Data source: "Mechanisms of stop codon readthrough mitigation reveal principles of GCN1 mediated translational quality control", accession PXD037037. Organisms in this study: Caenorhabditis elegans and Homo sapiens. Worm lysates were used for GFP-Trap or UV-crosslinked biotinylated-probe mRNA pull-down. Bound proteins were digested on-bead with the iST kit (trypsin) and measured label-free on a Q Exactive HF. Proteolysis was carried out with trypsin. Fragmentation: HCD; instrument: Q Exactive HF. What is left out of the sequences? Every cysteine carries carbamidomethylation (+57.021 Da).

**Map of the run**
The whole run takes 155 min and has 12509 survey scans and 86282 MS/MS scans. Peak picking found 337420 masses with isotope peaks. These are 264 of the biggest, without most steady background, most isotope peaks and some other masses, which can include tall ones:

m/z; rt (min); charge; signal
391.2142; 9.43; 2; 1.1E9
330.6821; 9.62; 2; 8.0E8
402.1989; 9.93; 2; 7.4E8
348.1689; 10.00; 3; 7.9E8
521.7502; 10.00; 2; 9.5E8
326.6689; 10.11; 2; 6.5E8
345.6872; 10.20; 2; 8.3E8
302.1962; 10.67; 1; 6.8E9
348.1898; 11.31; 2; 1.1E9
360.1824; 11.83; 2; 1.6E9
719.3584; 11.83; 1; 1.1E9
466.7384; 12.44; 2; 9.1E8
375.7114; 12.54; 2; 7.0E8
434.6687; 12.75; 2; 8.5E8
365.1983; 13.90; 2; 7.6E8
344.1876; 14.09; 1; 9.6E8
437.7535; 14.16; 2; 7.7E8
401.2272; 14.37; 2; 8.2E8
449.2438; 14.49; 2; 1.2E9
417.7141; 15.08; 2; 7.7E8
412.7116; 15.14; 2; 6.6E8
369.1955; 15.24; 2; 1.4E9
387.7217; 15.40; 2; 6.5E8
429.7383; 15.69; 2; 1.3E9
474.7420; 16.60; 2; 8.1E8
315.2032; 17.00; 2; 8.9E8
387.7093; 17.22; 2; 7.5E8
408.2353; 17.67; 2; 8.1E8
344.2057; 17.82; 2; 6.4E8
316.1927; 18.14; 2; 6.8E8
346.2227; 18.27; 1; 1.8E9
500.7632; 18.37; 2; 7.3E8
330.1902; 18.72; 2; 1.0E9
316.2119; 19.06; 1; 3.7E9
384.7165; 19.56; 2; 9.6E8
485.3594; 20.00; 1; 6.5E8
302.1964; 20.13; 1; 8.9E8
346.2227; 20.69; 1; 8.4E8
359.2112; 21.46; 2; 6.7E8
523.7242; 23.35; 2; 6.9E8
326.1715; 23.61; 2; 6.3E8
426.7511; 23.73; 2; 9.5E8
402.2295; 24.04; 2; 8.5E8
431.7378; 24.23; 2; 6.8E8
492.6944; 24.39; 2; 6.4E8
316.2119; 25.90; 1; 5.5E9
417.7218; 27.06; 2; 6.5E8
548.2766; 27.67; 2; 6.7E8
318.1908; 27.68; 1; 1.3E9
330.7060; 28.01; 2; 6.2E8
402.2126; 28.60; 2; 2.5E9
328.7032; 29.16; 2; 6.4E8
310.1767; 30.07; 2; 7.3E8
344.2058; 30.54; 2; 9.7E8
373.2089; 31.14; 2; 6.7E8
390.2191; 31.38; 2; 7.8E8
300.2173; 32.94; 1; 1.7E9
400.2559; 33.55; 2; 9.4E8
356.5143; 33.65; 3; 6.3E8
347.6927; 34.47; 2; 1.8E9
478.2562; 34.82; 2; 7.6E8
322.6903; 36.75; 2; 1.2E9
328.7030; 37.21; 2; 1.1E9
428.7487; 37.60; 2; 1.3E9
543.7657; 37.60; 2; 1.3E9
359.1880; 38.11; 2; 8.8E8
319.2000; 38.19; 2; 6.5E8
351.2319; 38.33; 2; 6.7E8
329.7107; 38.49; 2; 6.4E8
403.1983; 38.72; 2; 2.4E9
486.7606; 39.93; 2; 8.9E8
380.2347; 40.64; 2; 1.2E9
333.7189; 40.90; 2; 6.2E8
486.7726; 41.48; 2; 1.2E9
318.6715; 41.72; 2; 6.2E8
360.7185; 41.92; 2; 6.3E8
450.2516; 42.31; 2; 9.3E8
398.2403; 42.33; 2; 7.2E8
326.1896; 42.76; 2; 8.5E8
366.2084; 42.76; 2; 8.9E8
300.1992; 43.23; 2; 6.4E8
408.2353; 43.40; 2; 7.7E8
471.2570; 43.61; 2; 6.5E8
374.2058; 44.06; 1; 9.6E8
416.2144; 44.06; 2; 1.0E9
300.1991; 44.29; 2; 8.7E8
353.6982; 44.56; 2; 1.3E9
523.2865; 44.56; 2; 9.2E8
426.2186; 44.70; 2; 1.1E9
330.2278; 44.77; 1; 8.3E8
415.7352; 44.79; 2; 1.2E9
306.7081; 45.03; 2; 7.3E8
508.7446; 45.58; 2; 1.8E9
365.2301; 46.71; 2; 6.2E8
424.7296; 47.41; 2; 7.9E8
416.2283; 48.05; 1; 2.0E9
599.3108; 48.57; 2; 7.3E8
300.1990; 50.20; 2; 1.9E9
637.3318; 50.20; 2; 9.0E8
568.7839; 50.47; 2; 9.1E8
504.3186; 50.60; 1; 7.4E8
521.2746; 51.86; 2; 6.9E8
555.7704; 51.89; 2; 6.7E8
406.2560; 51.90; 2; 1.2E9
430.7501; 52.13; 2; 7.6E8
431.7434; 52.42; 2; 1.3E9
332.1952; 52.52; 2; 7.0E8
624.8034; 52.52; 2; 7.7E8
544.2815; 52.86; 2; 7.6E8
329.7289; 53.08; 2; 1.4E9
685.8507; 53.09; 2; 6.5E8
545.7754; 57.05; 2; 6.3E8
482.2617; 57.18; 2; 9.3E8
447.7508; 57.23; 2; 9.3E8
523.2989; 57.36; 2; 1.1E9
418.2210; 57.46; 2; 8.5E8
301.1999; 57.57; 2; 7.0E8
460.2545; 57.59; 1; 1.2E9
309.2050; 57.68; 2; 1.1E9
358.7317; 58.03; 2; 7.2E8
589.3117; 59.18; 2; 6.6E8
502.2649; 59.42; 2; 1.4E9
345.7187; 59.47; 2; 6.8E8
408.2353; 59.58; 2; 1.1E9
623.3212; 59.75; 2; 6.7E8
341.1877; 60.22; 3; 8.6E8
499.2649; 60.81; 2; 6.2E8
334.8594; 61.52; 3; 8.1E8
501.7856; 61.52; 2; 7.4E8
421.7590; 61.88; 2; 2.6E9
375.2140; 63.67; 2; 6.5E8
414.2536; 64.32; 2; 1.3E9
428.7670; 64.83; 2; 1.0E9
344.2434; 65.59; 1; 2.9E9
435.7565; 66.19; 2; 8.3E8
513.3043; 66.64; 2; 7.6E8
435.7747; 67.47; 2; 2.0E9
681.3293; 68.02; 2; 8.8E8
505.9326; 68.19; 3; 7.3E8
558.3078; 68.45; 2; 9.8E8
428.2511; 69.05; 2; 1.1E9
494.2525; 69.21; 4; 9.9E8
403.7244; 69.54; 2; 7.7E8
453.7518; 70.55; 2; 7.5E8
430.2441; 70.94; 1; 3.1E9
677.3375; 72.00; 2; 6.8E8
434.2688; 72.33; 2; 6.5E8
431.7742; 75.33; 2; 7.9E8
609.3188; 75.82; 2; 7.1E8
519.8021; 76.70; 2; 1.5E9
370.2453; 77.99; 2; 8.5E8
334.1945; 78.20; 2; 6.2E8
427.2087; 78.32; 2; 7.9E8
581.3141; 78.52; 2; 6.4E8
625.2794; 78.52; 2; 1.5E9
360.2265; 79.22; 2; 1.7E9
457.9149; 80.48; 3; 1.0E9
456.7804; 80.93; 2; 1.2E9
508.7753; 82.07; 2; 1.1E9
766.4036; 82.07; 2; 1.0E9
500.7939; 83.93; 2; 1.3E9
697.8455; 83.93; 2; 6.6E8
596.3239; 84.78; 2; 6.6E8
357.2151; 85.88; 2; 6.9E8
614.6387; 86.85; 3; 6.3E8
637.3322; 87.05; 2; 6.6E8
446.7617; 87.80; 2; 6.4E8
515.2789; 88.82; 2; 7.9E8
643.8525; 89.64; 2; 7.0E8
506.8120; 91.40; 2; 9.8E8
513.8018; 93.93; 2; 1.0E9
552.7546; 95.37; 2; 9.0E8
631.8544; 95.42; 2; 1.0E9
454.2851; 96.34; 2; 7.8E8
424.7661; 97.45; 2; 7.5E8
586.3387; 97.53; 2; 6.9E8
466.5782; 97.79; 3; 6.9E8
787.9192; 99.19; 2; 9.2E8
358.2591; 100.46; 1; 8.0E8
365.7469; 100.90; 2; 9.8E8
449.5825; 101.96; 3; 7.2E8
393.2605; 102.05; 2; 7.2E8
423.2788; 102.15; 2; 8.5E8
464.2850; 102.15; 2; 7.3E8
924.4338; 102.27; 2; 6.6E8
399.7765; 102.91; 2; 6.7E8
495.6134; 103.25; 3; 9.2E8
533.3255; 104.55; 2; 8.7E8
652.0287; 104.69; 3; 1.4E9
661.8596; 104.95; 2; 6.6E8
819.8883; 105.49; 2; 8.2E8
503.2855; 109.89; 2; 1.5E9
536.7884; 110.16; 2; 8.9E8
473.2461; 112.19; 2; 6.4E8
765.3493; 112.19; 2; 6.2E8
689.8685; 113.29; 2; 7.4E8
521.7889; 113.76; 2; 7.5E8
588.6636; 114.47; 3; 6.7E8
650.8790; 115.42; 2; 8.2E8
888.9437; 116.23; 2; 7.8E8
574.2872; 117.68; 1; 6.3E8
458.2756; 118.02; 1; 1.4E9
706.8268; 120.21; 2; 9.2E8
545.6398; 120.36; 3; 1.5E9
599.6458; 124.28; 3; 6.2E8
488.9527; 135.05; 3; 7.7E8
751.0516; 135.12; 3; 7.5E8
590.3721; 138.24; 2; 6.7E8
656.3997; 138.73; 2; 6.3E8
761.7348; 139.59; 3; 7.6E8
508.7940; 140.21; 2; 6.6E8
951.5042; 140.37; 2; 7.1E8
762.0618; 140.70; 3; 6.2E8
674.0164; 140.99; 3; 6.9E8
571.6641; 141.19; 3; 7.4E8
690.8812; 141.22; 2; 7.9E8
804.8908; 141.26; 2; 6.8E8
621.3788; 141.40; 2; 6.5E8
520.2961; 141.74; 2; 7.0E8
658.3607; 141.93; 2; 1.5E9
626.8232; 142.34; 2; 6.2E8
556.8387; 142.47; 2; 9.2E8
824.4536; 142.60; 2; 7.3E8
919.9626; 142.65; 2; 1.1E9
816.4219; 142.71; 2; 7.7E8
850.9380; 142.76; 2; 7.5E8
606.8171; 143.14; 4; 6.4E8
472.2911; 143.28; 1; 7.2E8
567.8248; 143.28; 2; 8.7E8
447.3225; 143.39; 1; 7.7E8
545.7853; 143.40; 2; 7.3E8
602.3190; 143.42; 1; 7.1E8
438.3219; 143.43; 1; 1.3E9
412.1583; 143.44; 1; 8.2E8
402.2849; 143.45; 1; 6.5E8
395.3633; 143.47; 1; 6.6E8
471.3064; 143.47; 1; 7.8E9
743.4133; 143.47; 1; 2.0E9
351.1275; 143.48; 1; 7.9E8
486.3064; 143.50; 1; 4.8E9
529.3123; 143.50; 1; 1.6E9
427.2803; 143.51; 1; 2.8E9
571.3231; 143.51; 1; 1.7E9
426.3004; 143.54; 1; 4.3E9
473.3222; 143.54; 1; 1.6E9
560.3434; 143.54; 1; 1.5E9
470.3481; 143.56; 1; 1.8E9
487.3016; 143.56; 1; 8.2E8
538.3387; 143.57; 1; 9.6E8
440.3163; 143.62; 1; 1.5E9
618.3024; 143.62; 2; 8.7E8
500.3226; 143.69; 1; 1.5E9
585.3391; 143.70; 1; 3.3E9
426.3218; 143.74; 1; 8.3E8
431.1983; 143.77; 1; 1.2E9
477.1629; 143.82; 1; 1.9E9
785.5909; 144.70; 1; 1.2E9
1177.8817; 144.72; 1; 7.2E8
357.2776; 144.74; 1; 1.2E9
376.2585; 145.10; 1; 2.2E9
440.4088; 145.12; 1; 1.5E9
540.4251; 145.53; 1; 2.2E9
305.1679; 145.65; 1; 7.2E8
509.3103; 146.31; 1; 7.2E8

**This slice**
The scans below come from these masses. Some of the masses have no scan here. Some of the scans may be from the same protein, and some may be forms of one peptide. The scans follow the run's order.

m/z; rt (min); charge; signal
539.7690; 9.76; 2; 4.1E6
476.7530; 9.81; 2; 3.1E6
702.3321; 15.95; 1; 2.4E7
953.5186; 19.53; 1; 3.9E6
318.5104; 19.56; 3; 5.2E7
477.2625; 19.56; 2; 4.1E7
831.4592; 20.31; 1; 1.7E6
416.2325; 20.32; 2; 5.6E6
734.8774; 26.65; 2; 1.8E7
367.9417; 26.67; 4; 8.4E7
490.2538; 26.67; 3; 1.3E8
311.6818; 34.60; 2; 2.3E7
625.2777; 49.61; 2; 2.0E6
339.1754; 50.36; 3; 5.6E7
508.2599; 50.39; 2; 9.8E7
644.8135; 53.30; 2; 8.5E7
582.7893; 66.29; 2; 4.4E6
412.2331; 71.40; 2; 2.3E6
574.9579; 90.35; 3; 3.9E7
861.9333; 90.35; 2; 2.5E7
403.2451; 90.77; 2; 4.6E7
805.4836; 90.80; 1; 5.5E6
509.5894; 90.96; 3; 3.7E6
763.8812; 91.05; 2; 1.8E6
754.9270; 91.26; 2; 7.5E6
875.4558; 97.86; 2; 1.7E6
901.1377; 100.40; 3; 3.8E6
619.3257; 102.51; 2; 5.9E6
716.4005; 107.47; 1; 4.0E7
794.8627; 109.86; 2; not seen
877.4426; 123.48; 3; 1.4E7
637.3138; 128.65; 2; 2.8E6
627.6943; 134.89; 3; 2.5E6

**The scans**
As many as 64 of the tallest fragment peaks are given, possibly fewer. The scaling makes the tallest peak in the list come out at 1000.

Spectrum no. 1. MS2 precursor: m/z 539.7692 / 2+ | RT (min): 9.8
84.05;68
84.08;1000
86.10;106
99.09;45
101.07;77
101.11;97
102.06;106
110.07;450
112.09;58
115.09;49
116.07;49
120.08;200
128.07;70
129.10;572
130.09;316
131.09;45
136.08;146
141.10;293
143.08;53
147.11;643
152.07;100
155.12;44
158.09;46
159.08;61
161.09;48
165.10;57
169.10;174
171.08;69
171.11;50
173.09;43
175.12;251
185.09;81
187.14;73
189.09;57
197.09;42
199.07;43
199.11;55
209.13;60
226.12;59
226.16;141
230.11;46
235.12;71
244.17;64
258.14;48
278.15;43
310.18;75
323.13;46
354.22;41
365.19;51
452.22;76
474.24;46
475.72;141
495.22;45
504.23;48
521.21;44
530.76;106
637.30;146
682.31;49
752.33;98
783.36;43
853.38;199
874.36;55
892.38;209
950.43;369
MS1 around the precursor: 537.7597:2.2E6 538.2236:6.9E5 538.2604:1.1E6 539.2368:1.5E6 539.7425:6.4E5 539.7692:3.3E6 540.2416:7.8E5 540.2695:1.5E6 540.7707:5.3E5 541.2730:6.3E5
Top hit: KPTDYNGQR, almost certain
From: Protein disulfide-isomerase A6 homolog (pdi-6, Q11067)
Peak assignments:
ion	m/z
y1	175.12
y4	474.24
y5	637.30
y6	752.33
y7	853.38
y8	950.43
y8^2	475.72
b2	226.16
y1-17	158.09
b2-17	209.13
b3-17	310.18
a1	101.11
p-18^2	530.76
imm. Q-17	84.05
imm. K-17	84.08
imm. Q	101.07
imm. R-17	112.09
imm. Y	136.08

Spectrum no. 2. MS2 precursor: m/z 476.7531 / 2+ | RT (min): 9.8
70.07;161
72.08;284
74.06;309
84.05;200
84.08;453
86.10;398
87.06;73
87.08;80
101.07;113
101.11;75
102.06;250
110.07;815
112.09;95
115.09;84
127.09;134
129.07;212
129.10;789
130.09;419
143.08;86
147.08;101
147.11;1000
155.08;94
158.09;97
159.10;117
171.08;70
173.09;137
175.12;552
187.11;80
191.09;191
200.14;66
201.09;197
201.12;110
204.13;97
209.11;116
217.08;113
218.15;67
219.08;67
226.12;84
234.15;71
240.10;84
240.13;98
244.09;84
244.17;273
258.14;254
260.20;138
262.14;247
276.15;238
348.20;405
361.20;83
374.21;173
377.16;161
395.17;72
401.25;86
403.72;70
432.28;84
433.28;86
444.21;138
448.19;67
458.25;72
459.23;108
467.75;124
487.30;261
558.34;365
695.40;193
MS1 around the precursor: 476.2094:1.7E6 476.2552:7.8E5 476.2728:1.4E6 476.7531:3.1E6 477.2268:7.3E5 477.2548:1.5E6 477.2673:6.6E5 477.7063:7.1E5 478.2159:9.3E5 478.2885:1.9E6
Top hit: EQHALAQR, almost certain
From: HECT-type E3 ubiquitin transferase (eel-1, U4PBY0)
Peak assignments:
ion	m/z
y1	175.12
y3	374.21
y4	487.30
y5	558.34
y6	695.40
y6^2	348.20
b3	395.17
y1-17	158.09
y7-17^2	403.72
b2-18	240.10
b3-18	377.16
b4-18	448.19
a1	102.06
p-18^2	467.75
imm. E-18	84.05
imm. L/I	86.10
imm. Q	101.07
imm. H	110.07
imm. R-17	112.09

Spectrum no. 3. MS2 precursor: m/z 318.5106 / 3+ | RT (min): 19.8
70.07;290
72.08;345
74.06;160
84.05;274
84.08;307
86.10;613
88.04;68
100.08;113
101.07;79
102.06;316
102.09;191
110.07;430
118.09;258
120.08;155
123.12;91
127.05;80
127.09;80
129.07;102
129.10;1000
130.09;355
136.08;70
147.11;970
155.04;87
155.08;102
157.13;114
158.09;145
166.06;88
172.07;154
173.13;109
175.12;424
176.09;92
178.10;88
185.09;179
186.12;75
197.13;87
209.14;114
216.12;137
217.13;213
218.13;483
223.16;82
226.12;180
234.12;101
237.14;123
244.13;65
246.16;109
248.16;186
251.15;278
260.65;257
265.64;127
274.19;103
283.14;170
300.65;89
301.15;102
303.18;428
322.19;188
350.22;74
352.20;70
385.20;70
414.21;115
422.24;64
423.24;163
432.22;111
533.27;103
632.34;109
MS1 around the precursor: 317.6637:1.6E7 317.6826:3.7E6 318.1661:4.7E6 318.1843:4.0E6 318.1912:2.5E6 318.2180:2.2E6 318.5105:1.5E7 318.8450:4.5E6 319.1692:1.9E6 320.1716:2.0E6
Top hit: ALHVTEGAR, almost certain
From: Large ribosomal subunit protein eL18 (rpl-18, O45946)
Peak assignments:
ion	m/z
y1	175.12
y2	246.16
y3	303.18
y4	432.22
y5	533.27
y6	632.34
y7^2	385.20
b3	322.19
y1-17	158.09
y4-18	414.21
a2	157.13
LHV internal	350.22
imm. V	72.08
imm. T	74.06
imm. E-18	84.05
imm. L/I	86.10
imm. E	102.06
imm. H	110.07

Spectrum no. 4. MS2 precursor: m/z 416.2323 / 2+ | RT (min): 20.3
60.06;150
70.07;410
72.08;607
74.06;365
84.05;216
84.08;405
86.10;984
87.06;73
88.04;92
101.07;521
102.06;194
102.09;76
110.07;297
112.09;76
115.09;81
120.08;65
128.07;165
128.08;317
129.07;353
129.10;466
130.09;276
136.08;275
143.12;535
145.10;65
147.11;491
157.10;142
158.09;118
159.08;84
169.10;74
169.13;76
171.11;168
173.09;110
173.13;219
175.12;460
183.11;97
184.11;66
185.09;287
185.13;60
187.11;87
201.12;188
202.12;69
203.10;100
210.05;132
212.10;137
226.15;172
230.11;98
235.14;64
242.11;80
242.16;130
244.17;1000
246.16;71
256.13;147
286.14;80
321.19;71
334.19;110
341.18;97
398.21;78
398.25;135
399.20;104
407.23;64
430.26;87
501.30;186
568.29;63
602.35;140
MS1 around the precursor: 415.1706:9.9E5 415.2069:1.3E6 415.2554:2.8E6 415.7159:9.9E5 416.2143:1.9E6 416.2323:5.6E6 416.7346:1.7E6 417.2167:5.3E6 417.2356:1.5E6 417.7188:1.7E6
Top hit: GATTASVPK, almost certain
From: US6 (CELE_F46C8.3, Q9GYP5)
Peak assignments:
ion	m/z
y1	147.11
y2	244.17
y4	430.26
y5	501.30
y6	602.35
b2	129.07
b3	230.11
y1-18	129.10
y1-17	130.09
y2-18	226.15
b3-18	212.10
a2	101.07
a3	202.12
p-18^2	407.23
imm. P	70.07
imm. V	72.08
imm. T	74.06
imm. K-17	84.08

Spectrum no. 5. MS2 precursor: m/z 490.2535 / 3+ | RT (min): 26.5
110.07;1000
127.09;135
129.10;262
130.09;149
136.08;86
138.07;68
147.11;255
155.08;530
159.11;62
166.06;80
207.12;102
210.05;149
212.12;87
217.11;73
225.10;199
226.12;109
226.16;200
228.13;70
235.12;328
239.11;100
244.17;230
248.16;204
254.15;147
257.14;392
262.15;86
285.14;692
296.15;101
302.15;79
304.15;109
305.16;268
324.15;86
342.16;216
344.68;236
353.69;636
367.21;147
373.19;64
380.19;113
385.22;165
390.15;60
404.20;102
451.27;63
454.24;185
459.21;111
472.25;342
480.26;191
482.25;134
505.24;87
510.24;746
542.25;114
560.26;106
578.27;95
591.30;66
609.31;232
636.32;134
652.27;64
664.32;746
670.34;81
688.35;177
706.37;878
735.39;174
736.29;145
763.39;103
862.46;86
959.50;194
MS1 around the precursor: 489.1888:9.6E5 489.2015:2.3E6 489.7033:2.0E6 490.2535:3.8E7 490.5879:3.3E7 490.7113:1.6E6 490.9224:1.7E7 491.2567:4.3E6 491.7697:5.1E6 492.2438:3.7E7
Top hit: HFGPAPGVPHSHTK, almost certain
From: Large ribosomal subunit protein eL18 (rpl-18, O45946)
Peak assignments:
ion	m/z
y1	147.11
y2	248.16
y3	385.22
y4	472.25
y5	609.31
y5^2	305.16
y6	706.37
y6^2	353.69
y8	862.46
y9	959.50
y9^2	480.26
b2	285.14
b3	342.16
b5	510.24
b6^2	304.15
b7	664.32
b8	763.39
y1-18	129.10
y1-17	130.09
y3-18	367.21
y4-18	454.24
y5-18	591.30
y5-18^2	296.15
y6-18	688.35
y6-18^2	344.68
b3-18	324.15
b8-18^2	373.19
a2	257.14
a7	636.32
a8	735.39
GP-28 internal	127.09
GP internal	155.08
PH-28 internal	207.12
HS internal	225.10
GPA internal	226.12
PH internal	235.12
HT internal	239.11
PGV internal	254.15
FGP internal	302.15
PHSH internal	459.21
PHSHT internal	560.26
imm. H	110.07

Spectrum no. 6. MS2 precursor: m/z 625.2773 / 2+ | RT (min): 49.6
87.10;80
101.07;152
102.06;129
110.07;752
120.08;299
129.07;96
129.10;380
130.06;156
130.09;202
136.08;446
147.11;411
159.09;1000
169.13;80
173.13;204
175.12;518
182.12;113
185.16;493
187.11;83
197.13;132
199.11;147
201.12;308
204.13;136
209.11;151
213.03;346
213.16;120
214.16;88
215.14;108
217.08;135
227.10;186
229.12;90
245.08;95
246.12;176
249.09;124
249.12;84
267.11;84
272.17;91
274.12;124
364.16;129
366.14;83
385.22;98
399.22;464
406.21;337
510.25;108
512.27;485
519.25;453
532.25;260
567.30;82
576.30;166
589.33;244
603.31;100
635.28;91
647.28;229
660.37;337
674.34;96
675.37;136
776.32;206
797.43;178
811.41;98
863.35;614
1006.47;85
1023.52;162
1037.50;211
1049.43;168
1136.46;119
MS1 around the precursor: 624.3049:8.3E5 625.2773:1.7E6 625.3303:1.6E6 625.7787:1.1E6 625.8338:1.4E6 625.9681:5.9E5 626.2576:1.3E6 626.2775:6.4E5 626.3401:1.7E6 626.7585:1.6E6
Top hit: LSWSEDQNDR, almost certain
From: HECT-type E3 ubiquitin transferase (eel-1, U4PBY0)
Peak assignments:
ion	m/z
y1	175.12
y4	532.25
y5	647.28
y6	776.32
y7	863.35
y8	1049.43
y9	1136.46
b2	201.12
a2	173.13
imm. Q	101.07
imm. E	102.06
imm. W	159.09

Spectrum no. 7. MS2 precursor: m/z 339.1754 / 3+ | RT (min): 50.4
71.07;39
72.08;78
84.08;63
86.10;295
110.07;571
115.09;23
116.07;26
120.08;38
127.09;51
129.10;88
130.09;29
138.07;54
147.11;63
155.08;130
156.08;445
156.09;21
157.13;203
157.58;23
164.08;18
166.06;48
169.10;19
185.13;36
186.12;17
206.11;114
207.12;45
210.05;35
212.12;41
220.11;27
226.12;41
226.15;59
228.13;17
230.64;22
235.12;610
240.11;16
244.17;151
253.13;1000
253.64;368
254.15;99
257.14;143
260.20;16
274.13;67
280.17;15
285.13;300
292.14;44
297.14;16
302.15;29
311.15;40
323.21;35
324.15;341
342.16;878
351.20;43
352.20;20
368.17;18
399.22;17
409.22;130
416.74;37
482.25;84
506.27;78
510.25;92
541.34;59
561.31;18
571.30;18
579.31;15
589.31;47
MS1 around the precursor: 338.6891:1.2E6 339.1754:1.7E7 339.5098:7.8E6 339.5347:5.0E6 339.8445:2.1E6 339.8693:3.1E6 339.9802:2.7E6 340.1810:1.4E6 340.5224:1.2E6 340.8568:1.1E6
Against scan 5, this peptide measures about 453.23 Da lighter. Shared peaks include that scan's b2, b3 and b5. Shifted by that mass, divided by the ion's charge: scan 5's y5 to 156.08 (y1 here), y6 to 253.13 (y2 here), y8 to 409.22 (y4 here), y9 to 506.27 (y5 here), y9^2 to 253.64 (y5^2 here).
Top hit: HFGPAPGVPH, almost certain
From: Large ribosomal subunit protein eL18 (rpl-18, O45946)
Peak assignments:
ion	m/z
y1	156.08
y2	253.13
y3	352.20
y4	409.22
y5	506.27
y5^2	253.64
b2	285.13
b3	342.16
b4^2	220.11
b5	510.25
y1-18	138.07
y2-18	235.12
b3-18	324.15
a2	257.14
a5	482.25
GP-28 internal	127.09
GP internal	155.08
PA internal	169.10
GPA internal	226.12
FGP internal	302.15
PGVP internal	351.20
imm. V	72.08
imm. H	110.07
imm. F	120.08

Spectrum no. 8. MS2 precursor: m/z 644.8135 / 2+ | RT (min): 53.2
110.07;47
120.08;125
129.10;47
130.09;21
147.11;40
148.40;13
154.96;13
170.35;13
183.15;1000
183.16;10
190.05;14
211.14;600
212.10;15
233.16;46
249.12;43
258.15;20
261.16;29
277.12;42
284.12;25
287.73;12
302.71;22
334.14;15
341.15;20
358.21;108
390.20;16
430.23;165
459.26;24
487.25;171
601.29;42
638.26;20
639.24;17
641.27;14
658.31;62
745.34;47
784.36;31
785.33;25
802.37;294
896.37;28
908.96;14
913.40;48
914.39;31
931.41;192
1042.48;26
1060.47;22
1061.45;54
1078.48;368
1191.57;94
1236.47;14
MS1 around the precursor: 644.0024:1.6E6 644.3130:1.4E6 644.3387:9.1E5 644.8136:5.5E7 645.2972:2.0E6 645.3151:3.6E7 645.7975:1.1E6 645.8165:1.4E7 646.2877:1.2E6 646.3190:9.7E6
Top hit: not identified

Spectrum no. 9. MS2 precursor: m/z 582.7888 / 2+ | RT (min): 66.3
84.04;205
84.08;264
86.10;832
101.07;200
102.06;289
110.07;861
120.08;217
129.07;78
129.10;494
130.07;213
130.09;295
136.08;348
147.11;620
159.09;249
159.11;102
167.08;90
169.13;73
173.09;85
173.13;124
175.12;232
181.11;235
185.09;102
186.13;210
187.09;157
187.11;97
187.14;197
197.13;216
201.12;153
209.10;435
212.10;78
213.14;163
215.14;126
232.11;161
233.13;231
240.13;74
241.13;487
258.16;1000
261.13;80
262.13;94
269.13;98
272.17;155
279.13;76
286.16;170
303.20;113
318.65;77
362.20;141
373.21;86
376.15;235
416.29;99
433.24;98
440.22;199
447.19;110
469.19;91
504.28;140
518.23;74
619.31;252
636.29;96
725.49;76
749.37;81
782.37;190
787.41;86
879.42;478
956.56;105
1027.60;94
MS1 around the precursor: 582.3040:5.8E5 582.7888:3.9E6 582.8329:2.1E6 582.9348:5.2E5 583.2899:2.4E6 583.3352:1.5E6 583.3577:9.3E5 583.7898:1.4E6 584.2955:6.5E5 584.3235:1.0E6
Top hit: WVPYDAASQK, almost certain
From: HECT-type E3 ubiquitin transferase (eel-1, U4PBY0)
Peak assignments:
ion	m/z
y1	147.11
y3	362.20
y4	433.24
y5	504.28
y6	619.31
y7	782.37
y8	879.42
y8^2	440.22
b2	286.16
y1-18	129.10
y1-17	130.09
a2	258.16
PYD internal	376.15
PYDA internal	447.19
PYDAA internal	518.23
imm. Q-17	84.04
imm. K-17	84.08
imm. Q	101.07
imm. Y	136.08
imm. W	159.09
Looks chimeric with: HAACPVLLGVK, 2+, precursor 582.83. Ions: b2 209.10, y3 303.20, y4 416.29, b6 636.29, y7 725.49, y9 956.56, y10 1027.60

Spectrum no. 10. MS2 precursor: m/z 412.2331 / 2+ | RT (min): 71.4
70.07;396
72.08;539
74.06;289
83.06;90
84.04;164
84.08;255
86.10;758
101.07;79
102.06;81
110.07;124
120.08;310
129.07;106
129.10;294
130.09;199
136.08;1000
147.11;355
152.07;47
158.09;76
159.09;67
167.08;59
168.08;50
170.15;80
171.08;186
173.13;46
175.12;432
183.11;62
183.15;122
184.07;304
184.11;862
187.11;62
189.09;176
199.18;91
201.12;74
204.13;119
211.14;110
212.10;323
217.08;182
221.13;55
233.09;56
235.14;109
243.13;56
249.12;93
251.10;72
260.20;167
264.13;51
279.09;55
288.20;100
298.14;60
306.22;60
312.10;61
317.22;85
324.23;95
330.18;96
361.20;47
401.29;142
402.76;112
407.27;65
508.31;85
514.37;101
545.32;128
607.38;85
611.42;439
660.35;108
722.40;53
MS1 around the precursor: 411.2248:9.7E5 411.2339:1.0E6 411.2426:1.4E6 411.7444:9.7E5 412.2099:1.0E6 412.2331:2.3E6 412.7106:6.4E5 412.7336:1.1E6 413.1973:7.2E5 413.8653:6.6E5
Top hit: TDVTFLK, almost certain
From: FTH domain-containing protein (CELE_F16H6.10, G5ECG9)
Peak assignments:
ion	m/z
y1	147.11
y2	260.20
y3	407.27
y4	508.31
y5	607.38
y6	722.40
b2	217.08
y1-18	129.10
y1-17	130.09
b3-18	298.14
a1	74.06
a2	189.09
imm. V	72.08
imm. K-17	84.08
imm. L/I	86.10
imm. F	120.08

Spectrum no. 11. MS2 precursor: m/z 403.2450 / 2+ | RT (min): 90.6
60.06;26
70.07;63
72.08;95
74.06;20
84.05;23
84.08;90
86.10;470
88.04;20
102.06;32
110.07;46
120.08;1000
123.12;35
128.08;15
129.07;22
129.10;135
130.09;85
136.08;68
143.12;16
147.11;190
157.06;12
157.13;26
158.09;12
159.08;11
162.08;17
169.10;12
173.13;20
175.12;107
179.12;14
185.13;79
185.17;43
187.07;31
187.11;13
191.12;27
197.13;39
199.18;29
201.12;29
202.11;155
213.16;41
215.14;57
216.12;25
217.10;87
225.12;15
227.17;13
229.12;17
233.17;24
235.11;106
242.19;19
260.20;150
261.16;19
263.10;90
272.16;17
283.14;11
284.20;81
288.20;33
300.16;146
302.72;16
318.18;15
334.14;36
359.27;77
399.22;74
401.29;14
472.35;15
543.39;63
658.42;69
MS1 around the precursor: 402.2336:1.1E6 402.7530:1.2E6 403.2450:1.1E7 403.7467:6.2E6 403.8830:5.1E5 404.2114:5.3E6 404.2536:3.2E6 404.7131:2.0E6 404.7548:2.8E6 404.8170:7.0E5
Top hit: FN[Deamidated]AIVLK, almost certain
From: Large ribosomal subunit protein eL18 (rpl-18, O45946)
Peak assignments:
ion	m/z
y1	147.11
y2	260.20
y3	359.27
y4	472.35
y5	543.39
y6	658.42
b2	263.10
b3	334.14
y1-18	129.10
y1-17	130.09
y2-18	242.19
a2	235.11
AI-28 internal	157.13
N[Deamidated]A-28 internal	159.08
AI internal	185.13
IV-28 internal	185.17
N[Deamidated]A internal	187.07
IV internal	213.16
AIV internal	284.20
N[Deamidated]AI internal	300.16
N[Deamidated]AIV internal	399.22
imm. V	72.08
imm. K-17	84.08
imm. L/I	86.10
imm. F	120.08

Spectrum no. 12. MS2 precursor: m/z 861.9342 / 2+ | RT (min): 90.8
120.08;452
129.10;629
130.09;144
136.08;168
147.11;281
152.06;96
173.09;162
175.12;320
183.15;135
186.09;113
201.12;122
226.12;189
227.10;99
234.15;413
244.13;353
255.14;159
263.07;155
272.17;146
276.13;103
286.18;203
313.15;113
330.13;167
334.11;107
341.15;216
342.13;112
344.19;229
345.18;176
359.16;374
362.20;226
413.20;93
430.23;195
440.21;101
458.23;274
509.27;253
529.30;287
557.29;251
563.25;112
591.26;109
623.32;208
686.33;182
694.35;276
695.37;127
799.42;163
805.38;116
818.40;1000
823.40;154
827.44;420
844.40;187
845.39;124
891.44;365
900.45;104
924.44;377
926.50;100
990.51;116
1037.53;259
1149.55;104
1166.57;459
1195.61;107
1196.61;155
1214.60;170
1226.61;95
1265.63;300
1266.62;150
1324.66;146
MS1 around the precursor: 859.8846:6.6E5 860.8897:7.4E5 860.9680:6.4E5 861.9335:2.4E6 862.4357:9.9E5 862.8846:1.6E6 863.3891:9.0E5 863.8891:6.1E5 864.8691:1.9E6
Top hit: KDDVVELTEANFQSK, almost certain
From: Protein disulfide-isomerase A6 homolog (pdi-6, Q11067)
Peak assignments:
ion	m/z
y1	147.11
y2	234.15
y3	362.20
y4	509.27
y5	623.32
y6	694.35
y7	823.40
y8	924.44
y9	1037.53
y10	1166.57
y11	1265.63
b2	244.13
b3	359.16
b4	458.23
b5	557.29
b6	686.33
b7	799.42
b8	900.45
b11	1214.60
y1-18	129.10
y1-17	130.09
y3-18	344.19
y3-17	345.18
y7-18	805.38
y10-17	1149.55
b2-18	226.12
b2-17	227.10
b3-18	341.15
b3-17	342.13
b4-18	440.21
a4	430.23
a5	529.30
AN internal	186.09
FQ internal	276.13
DDV internal	330.13
imm. F	120.08

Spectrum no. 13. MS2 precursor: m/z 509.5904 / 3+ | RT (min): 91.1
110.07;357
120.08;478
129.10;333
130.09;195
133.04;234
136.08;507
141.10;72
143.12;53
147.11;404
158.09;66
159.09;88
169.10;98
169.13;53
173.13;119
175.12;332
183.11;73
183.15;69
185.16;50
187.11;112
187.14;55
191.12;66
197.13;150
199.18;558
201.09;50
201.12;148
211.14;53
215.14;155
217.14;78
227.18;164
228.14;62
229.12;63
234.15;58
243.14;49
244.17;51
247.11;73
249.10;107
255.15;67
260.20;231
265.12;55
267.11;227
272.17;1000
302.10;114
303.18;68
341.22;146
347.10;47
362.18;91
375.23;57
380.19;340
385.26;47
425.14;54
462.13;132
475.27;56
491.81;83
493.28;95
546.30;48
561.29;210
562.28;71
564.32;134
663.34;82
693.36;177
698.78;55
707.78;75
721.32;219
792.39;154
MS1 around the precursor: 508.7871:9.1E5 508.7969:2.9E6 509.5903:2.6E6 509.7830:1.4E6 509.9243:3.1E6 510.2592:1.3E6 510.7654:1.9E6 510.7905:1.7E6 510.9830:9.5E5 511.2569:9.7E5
Top hit: EHLIAEICGEDLK, almost certain
From: HECT-type E3 ubiquitin transferase (eel-1, U4PBY0)
Peak assignments:
ion	m/z
y1	147.11
y2	260.20
y3	375.23
y5	561.29
y6	721.32
b2	267.11
b3	380.19
b4	493.28
b5	564.32
b6	693.36
y1-18	129.10
y1-17	130.09
b2-18	249.10
b3-18	362.18
b4-18	475.27
b5-18	546.30
GED internal	302.10
CGE internal	347.10
CGED internal	462.13
imm. H	110.07
imm. C(cam)	133.04

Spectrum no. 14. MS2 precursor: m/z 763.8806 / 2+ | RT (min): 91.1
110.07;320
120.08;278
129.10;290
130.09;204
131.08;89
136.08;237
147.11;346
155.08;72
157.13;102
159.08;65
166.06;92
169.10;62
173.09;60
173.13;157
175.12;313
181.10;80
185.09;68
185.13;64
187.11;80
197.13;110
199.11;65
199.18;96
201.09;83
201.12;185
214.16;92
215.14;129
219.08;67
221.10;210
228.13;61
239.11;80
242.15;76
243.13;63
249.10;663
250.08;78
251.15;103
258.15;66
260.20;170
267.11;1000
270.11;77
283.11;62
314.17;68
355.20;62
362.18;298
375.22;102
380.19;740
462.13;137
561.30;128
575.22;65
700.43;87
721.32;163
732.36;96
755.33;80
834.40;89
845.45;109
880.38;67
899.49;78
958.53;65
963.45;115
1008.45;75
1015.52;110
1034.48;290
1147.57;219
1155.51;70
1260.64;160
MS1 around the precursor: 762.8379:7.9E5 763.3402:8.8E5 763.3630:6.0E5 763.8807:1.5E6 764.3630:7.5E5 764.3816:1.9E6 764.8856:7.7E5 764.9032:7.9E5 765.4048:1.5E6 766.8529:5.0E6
The same neutral mass as scan 13, in a different charge state and at about the same time. Recurring here: scan 13's b2, b3, y1, y2, y3, y5 and y6.
Top hit: EHLIAEICGEDLK, almost certain
From: HECT-type E3 ubiquitin transferase (eel-1, U4PBY0)
Peak assignments:
ion	m/z
y1	147.11
y2	260.20
y3	375.22
y5	561.30
y6	721.32
y7	834.40
y8	963.45
y9	1034.48
y10	1147.57
y11	1260.64
b2	267.11
b3	380.19
y1-18	129.10
y1-17	130.09
b2-18	249.10
b3-18	362.18
a2	239.11
IA-28 internal	157.13
AE-28 internal	173.09
IA internal	185.13
AE internal	201.09
EI-28 internal	215.14
EI internal	243.13
HL internal	251.15
IAE internal	314.17
CGED internal	462.13
imm. H	110.07

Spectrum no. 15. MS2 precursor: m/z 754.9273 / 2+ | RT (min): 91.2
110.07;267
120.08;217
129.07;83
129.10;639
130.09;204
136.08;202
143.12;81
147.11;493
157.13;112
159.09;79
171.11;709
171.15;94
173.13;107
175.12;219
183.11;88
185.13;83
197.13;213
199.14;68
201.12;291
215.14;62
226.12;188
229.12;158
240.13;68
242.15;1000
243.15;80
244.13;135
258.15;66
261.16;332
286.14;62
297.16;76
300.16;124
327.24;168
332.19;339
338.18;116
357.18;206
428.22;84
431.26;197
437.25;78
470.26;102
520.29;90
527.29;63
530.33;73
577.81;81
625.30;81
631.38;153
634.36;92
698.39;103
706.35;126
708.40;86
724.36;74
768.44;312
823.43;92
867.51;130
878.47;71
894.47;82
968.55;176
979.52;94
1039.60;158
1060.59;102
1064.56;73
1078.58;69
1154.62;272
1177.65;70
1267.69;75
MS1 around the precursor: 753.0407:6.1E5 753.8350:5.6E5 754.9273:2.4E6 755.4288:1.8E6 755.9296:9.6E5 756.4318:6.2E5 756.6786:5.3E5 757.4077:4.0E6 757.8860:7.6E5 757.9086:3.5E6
Top hit: LGALDATVHTVVANK, almost certain
From: Protein disulfide-isomerase A6 homolog (pdi-6, Q11067)
Peak assignments:
ion	m/z
y1	147.11
y2	261.16
y3	332.19
y4	431.26
y5	530.33
y6	631.38
y7	768.44
y8	867.51
y9	968.55
y10	1039.60
y10^2	520.29
y11	1154.62
y11^2	577.81
y12	1267.69
y12^2	634.36
y14^2	698.39
b2	171.11
b3	242.15
b5	470.26
b9	878.47
b10	979.52
b11	1078.58
b12	1177.65
y1-18	129.10
y1-17	130.09
y2-17	244.13
b11-18	1060.59
a2	143.12
GA internal	129.07
AL-28 internal	157.13
VV-28 internal	171.15
TV-28 internal	173.13
TV-18 internal	183.11
AL internal	185.13
VV internal	199.14
TV internal	201.12
LD internal	229.12
ALD internal	300.16
TVH internal	338.18
GALD internal	357.18
VHTV internal	437.25
imm. H	110.07

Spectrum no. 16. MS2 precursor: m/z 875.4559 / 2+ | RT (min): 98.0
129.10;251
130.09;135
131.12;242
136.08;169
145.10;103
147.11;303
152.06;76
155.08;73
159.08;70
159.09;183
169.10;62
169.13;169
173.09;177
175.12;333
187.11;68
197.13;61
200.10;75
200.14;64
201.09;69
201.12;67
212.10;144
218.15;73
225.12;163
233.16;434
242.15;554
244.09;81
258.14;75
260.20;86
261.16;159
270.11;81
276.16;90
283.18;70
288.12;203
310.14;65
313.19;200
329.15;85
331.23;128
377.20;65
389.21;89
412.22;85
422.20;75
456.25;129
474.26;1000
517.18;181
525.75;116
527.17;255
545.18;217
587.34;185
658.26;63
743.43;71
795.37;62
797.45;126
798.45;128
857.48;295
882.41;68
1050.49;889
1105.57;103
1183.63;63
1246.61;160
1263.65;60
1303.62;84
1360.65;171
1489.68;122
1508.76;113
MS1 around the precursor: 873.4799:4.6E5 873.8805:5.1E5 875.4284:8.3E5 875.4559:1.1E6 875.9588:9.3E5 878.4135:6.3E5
Top hit: unassigned

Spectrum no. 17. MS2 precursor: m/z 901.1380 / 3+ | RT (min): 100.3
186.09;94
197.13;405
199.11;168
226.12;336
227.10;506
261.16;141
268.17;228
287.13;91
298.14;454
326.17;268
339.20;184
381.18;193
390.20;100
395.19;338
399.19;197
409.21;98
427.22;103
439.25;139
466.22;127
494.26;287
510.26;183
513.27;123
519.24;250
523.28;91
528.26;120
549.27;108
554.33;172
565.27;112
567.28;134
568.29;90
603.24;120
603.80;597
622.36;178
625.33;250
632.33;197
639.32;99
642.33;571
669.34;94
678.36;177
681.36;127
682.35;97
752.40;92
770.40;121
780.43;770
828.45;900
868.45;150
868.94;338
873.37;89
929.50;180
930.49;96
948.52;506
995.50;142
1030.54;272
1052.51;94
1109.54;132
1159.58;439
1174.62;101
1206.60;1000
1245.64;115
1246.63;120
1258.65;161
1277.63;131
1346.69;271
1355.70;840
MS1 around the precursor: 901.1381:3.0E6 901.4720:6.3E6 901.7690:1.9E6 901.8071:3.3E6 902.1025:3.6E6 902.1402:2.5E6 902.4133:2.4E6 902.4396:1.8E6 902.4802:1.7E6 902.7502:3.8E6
Top hit: SAKPEPAVPAPEATPVETTPVIEENK, almost certain
From: Mitochondrial import inner membrane translocase subunit Tim10B (tin-9.2, Q9Y0V2)
Peak assignments:
ion	m/z
y2	261.16
y3	390.20
y4	519.24
y5	632.33
y7	828.45
y8	929.50
y9	1030.54
y10	1159.58
y11	1258.65
y12	1355.70
y12^2	678.36
b5	513.27
b7	681.36
b8	780.43
b9^2	439.25
b10	948.52
b11^2	523.28
b12	1174.62
b13	1245.64
b14	1346.69
y12-18^2	669.34
y16-18^2	868.45
y16-17^2	868.94
VP internal	197.13
TP internal	199.11
PE internal	227.10
PAV internal	268.17
EPA internal	298.14
PVE internal	326.17
AVPA internal	339.20
PEPA internal	395.19
PEAT internal	399.19
TPVE internal	427.22
PEPAV internal	494.26
PAPEAT internal	567.28
PVIEEN internal	682.35
b13 isotope	1246.63
Looks chimeric with: NATPQIPDDFQAGAAPGGPQQPGQGQR, 3+, precursor 901.77. Ions: b2 186.09, b3 287.13, b6 625.33, y6 642.33, y7 770.40, y9 995.50, y11 1109.54, y12 1206.60

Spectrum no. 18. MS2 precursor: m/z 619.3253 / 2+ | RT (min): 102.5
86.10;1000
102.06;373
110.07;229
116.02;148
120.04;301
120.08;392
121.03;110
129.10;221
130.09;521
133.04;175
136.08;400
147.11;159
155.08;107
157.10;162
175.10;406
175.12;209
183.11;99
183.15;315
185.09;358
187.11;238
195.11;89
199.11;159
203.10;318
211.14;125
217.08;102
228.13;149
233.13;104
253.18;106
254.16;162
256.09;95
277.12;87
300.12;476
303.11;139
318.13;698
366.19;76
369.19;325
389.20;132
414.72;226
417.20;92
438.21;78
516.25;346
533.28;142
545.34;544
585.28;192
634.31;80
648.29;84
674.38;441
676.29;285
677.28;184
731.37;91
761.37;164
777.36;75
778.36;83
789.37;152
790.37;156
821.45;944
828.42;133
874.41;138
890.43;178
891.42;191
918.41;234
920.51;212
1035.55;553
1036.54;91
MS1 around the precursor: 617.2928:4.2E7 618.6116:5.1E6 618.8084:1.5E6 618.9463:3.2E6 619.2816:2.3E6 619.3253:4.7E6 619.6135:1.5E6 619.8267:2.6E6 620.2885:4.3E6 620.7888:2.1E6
Top hit: TTDVFEGSIIR, almost certain
From: mRNA transport homolog 4 (mtr-4, Q23223)
Peak assignments:
ion	m/z
y1	175.12
y5	545.34
y6	674.38
y7	821.45
y8	920.51
y9	1035.55
b2	203.10
b3	318.13
b4	417.20
b2-18	185.09
b3-18	300.12
a4	389.20
TD internal	217.08
FE internal	277.12
imm. L/I	86.10
imm. E	102.06
imm. F	120.08

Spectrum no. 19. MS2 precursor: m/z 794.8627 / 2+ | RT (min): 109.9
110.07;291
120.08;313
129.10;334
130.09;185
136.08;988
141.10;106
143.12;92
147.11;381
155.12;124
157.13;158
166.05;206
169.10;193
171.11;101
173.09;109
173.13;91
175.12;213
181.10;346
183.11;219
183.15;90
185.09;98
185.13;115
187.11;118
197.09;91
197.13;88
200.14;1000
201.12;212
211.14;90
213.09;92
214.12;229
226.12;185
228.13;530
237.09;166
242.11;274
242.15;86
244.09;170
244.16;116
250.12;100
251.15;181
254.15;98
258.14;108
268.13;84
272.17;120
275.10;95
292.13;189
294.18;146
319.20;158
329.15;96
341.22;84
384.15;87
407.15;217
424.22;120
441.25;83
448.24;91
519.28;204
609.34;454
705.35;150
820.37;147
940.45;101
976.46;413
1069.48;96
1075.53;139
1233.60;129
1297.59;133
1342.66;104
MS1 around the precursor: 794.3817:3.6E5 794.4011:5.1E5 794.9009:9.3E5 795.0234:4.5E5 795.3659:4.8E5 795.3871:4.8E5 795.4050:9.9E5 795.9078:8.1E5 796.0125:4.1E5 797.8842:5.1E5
Top hit: YQDLESEDPAFFK, almost certain
From: HECT-type E3 ubiquitin transferase (eel-1, U4PBY0)
Peak assignments:
ion	m/z
y1	147.11
y2	294.18
y3	441.25
y5	609.34
y8	940.45
y9	1069.48
y11	1297.59
b2	292.13
b3	407.15
y1-18	129.10
y1-17	130.09
y3-17	424.22
b2-17	275.10
imm. F	120.08
imm. Y	136.08

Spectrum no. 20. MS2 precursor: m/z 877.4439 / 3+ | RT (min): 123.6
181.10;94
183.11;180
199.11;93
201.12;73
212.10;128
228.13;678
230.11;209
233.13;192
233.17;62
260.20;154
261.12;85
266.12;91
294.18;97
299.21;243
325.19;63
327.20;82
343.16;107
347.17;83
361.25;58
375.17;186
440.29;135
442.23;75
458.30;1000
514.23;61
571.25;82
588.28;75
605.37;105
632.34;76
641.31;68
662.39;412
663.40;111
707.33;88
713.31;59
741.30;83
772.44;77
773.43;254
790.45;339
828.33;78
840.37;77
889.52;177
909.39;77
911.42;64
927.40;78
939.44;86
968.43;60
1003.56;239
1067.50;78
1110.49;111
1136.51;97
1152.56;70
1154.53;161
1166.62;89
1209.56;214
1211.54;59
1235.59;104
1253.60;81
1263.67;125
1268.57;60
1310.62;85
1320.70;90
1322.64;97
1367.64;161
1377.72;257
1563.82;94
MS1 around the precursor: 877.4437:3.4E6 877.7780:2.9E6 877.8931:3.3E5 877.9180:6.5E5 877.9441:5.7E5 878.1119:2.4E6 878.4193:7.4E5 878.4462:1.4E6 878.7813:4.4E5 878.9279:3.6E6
Top hit: VGAVDMTQHQSVGGPYNVQGFPTLK, almost certain
From: Protein disulfide-isomerase A6 homolog (pdi-6, Q11067)
Peak assignments:
ion	m/z
y2	260.20
y3	361.25
y4	458.30
y5	605.37
y6	662.39
y7	790.45
y8	889.52
y9	1003.56
y10	1166.62
y11	1263.67
y11^2	632.34
y12	1320.70
y13	1377.72
y15	1563.82
y21^2	1152.56
b3	228.13
b4	327.20
b5	442.23
b9	939.44
b10	1067.50
b11	1154.53
b12	1253.60
b13	1310.62
b14	1367.64
y4-18	440.29
y5-18^2	294.18
y7-18	772.44
y7-17	773.43
b11-18	1136.51
b12-18	1235.59
a4	299.21
PT-18 internal	181.10
PT internal	199.11
GGP internal	212.10
TQ internal	230.11
PY-28 internal	233.13
PY internal	261.12
QH internal	266.12
GAVD internal	343.16
PYN internal	375.17

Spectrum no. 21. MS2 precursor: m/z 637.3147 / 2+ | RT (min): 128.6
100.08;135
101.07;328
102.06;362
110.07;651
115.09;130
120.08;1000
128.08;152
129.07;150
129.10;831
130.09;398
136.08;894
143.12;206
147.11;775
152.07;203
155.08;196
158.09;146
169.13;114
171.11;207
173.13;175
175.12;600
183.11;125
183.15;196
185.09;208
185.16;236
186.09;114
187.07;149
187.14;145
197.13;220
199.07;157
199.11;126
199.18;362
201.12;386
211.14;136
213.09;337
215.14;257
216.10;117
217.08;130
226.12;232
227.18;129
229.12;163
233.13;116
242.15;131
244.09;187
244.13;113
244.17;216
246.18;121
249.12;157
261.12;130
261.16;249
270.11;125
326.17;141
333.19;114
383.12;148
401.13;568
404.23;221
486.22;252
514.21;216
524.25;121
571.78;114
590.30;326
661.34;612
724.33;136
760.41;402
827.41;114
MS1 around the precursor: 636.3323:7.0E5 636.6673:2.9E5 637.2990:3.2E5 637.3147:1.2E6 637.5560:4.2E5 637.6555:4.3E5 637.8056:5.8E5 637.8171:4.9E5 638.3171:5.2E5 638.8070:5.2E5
Top hit: [Gln->pyro-Glu]-QSSDIVAWASAR, almost certain
From: Protein disulfide-isomerase A6 homolog (pdi-6, Q11067)
Peak assignments:
ion	m/z
y1	175.12
y3	333.19
y4	404.23
y5	590.30
y6	661.34
y7	760.41
b2	199.07
b4	401.13
b5	514.21
y1-17	158.09
b4-18	383.12
a5	486.22
imm. Q	101.07

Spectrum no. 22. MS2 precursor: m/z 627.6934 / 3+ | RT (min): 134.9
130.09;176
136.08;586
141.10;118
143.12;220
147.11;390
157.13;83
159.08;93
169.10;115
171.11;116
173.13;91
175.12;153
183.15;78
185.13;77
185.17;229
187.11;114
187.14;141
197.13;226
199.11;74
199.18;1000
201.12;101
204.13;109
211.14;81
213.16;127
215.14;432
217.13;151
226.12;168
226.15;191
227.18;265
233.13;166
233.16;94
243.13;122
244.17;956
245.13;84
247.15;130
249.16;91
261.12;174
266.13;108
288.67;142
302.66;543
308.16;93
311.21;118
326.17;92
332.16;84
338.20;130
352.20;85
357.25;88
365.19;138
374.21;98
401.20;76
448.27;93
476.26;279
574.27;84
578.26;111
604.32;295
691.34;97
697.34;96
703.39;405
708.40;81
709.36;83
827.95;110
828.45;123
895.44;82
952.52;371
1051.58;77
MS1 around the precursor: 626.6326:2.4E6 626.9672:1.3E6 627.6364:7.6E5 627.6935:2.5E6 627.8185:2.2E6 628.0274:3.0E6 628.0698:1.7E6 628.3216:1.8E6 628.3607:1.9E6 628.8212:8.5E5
Top hit: ILPAGIHQVPFSYTLPK, highly likely
From: Arrestin domain-containing protein 17 (arrd-17, O45782)
Peak assignments:
ion	m/z
y1	147.11
y2	244.17
y3	357.25
y6	708.40
y8	952.52
y9	1051.58
y15^2	827.95
b2	227.18
y1-17	130.09
y2-18	226.15
b13-18^2	703.39
a2	199.18
PAG internal	226.12
PFS internal	332.16
PAGIH internal	476.26
PAGIHQ internal	604.32
PFSYTL internal	709.36
imm. Y	136.08
y15^2 isotope	828.45

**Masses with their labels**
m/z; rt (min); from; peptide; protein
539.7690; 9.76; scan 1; KPTDYNGQR; pdi-6
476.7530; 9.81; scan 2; EQHALAQR; eel-1
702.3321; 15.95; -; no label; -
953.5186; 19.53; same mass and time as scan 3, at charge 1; ALHVTEGAR; rpl-18
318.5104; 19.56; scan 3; ALHVTEGAR; rpl-18
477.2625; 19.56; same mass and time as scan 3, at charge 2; ALHVTEGAR; rpl-18
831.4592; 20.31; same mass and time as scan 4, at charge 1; GATTASVPK; US6 (Q9GYP5)
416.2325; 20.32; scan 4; GATTASVPK; US6 (Q9GYP5)
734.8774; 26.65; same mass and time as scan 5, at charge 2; HFGPAPGVPHSHTK; rpl-18
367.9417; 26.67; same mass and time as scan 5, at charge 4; HFGPAPGVPHSHTK; rpl-18
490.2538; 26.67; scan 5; HFGPAPGVPHSHTK; rpl-18
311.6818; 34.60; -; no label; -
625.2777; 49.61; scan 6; LSWSEDQNDR; eel-1
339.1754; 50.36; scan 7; HFGPAPGVPH; rpl-18
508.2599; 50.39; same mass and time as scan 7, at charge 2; HFGPAPGVPH; rpl-18
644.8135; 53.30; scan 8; no label; -
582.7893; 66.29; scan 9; WVPYDAASQK; eel-1
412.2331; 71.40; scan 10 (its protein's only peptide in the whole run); TDVTFLK; FTH domain-containing protein (G5ECG9) (rests on one peptide)
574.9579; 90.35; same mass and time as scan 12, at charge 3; KDDVVELTEANFQSK; pdi-6
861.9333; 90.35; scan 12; KDDVVELTEANFQSK; pdi-6
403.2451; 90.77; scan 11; FN[Deamidated]AIVLK; rpl-18
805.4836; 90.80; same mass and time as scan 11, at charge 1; FN[Deamidated]AIVLK; rpl-18
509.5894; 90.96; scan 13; EHLIAEICGEDLK; eel-1
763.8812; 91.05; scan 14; EHLIAEICGEDLK; eel-1
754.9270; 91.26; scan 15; LGALDATVHTVVANK; pdi-6
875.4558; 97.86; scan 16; no label; -
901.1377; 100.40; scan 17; SAKPEPAVPAPEATPVETTPVIEENK; tin-9.2
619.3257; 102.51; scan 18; TTDVFEGSIIR; mtr-4
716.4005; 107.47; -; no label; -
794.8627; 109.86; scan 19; YQDLESEDPAFFK; eel-1
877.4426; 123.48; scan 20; VGAVDMTQHQSVGGPYNVQGFPTLK; pdi-6
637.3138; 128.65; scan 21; [Gln->pyro-Glu]-QSSDIVAWASAR; pdi-6
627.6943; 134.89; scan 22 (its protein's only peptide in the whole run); ILPAGIHQVPFSYTLPK; arrd-17 (rests on one peptide)

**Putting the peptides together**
- Scans 1, 12, 15, 20 and 21: 5 peptides of Protein disulfide-isomerase A6 homolog (pdi-6, Q11067). These scans cover residues 23-37, 77-101, 109-117, 217-231 and 260-271 of its 440 residues.
- Scans 2, 6, 9, 13, 14 and 19: 5 peptides of HECT-type E3 ubiquitin transferase (eel-1, U4PBY0). These scans cover residues 157-164, 1649-1661, 1794-1803, 1870-1879 and 3954-3966 of its 4185 residues.
- Scans 3, 5, 7 and 11: 4 peptides of Large ribosomal subunit protein eL18 (rpl-18, O45946). These scans cover residues 43-49, 102-110 and 151-164 of its 188 residues.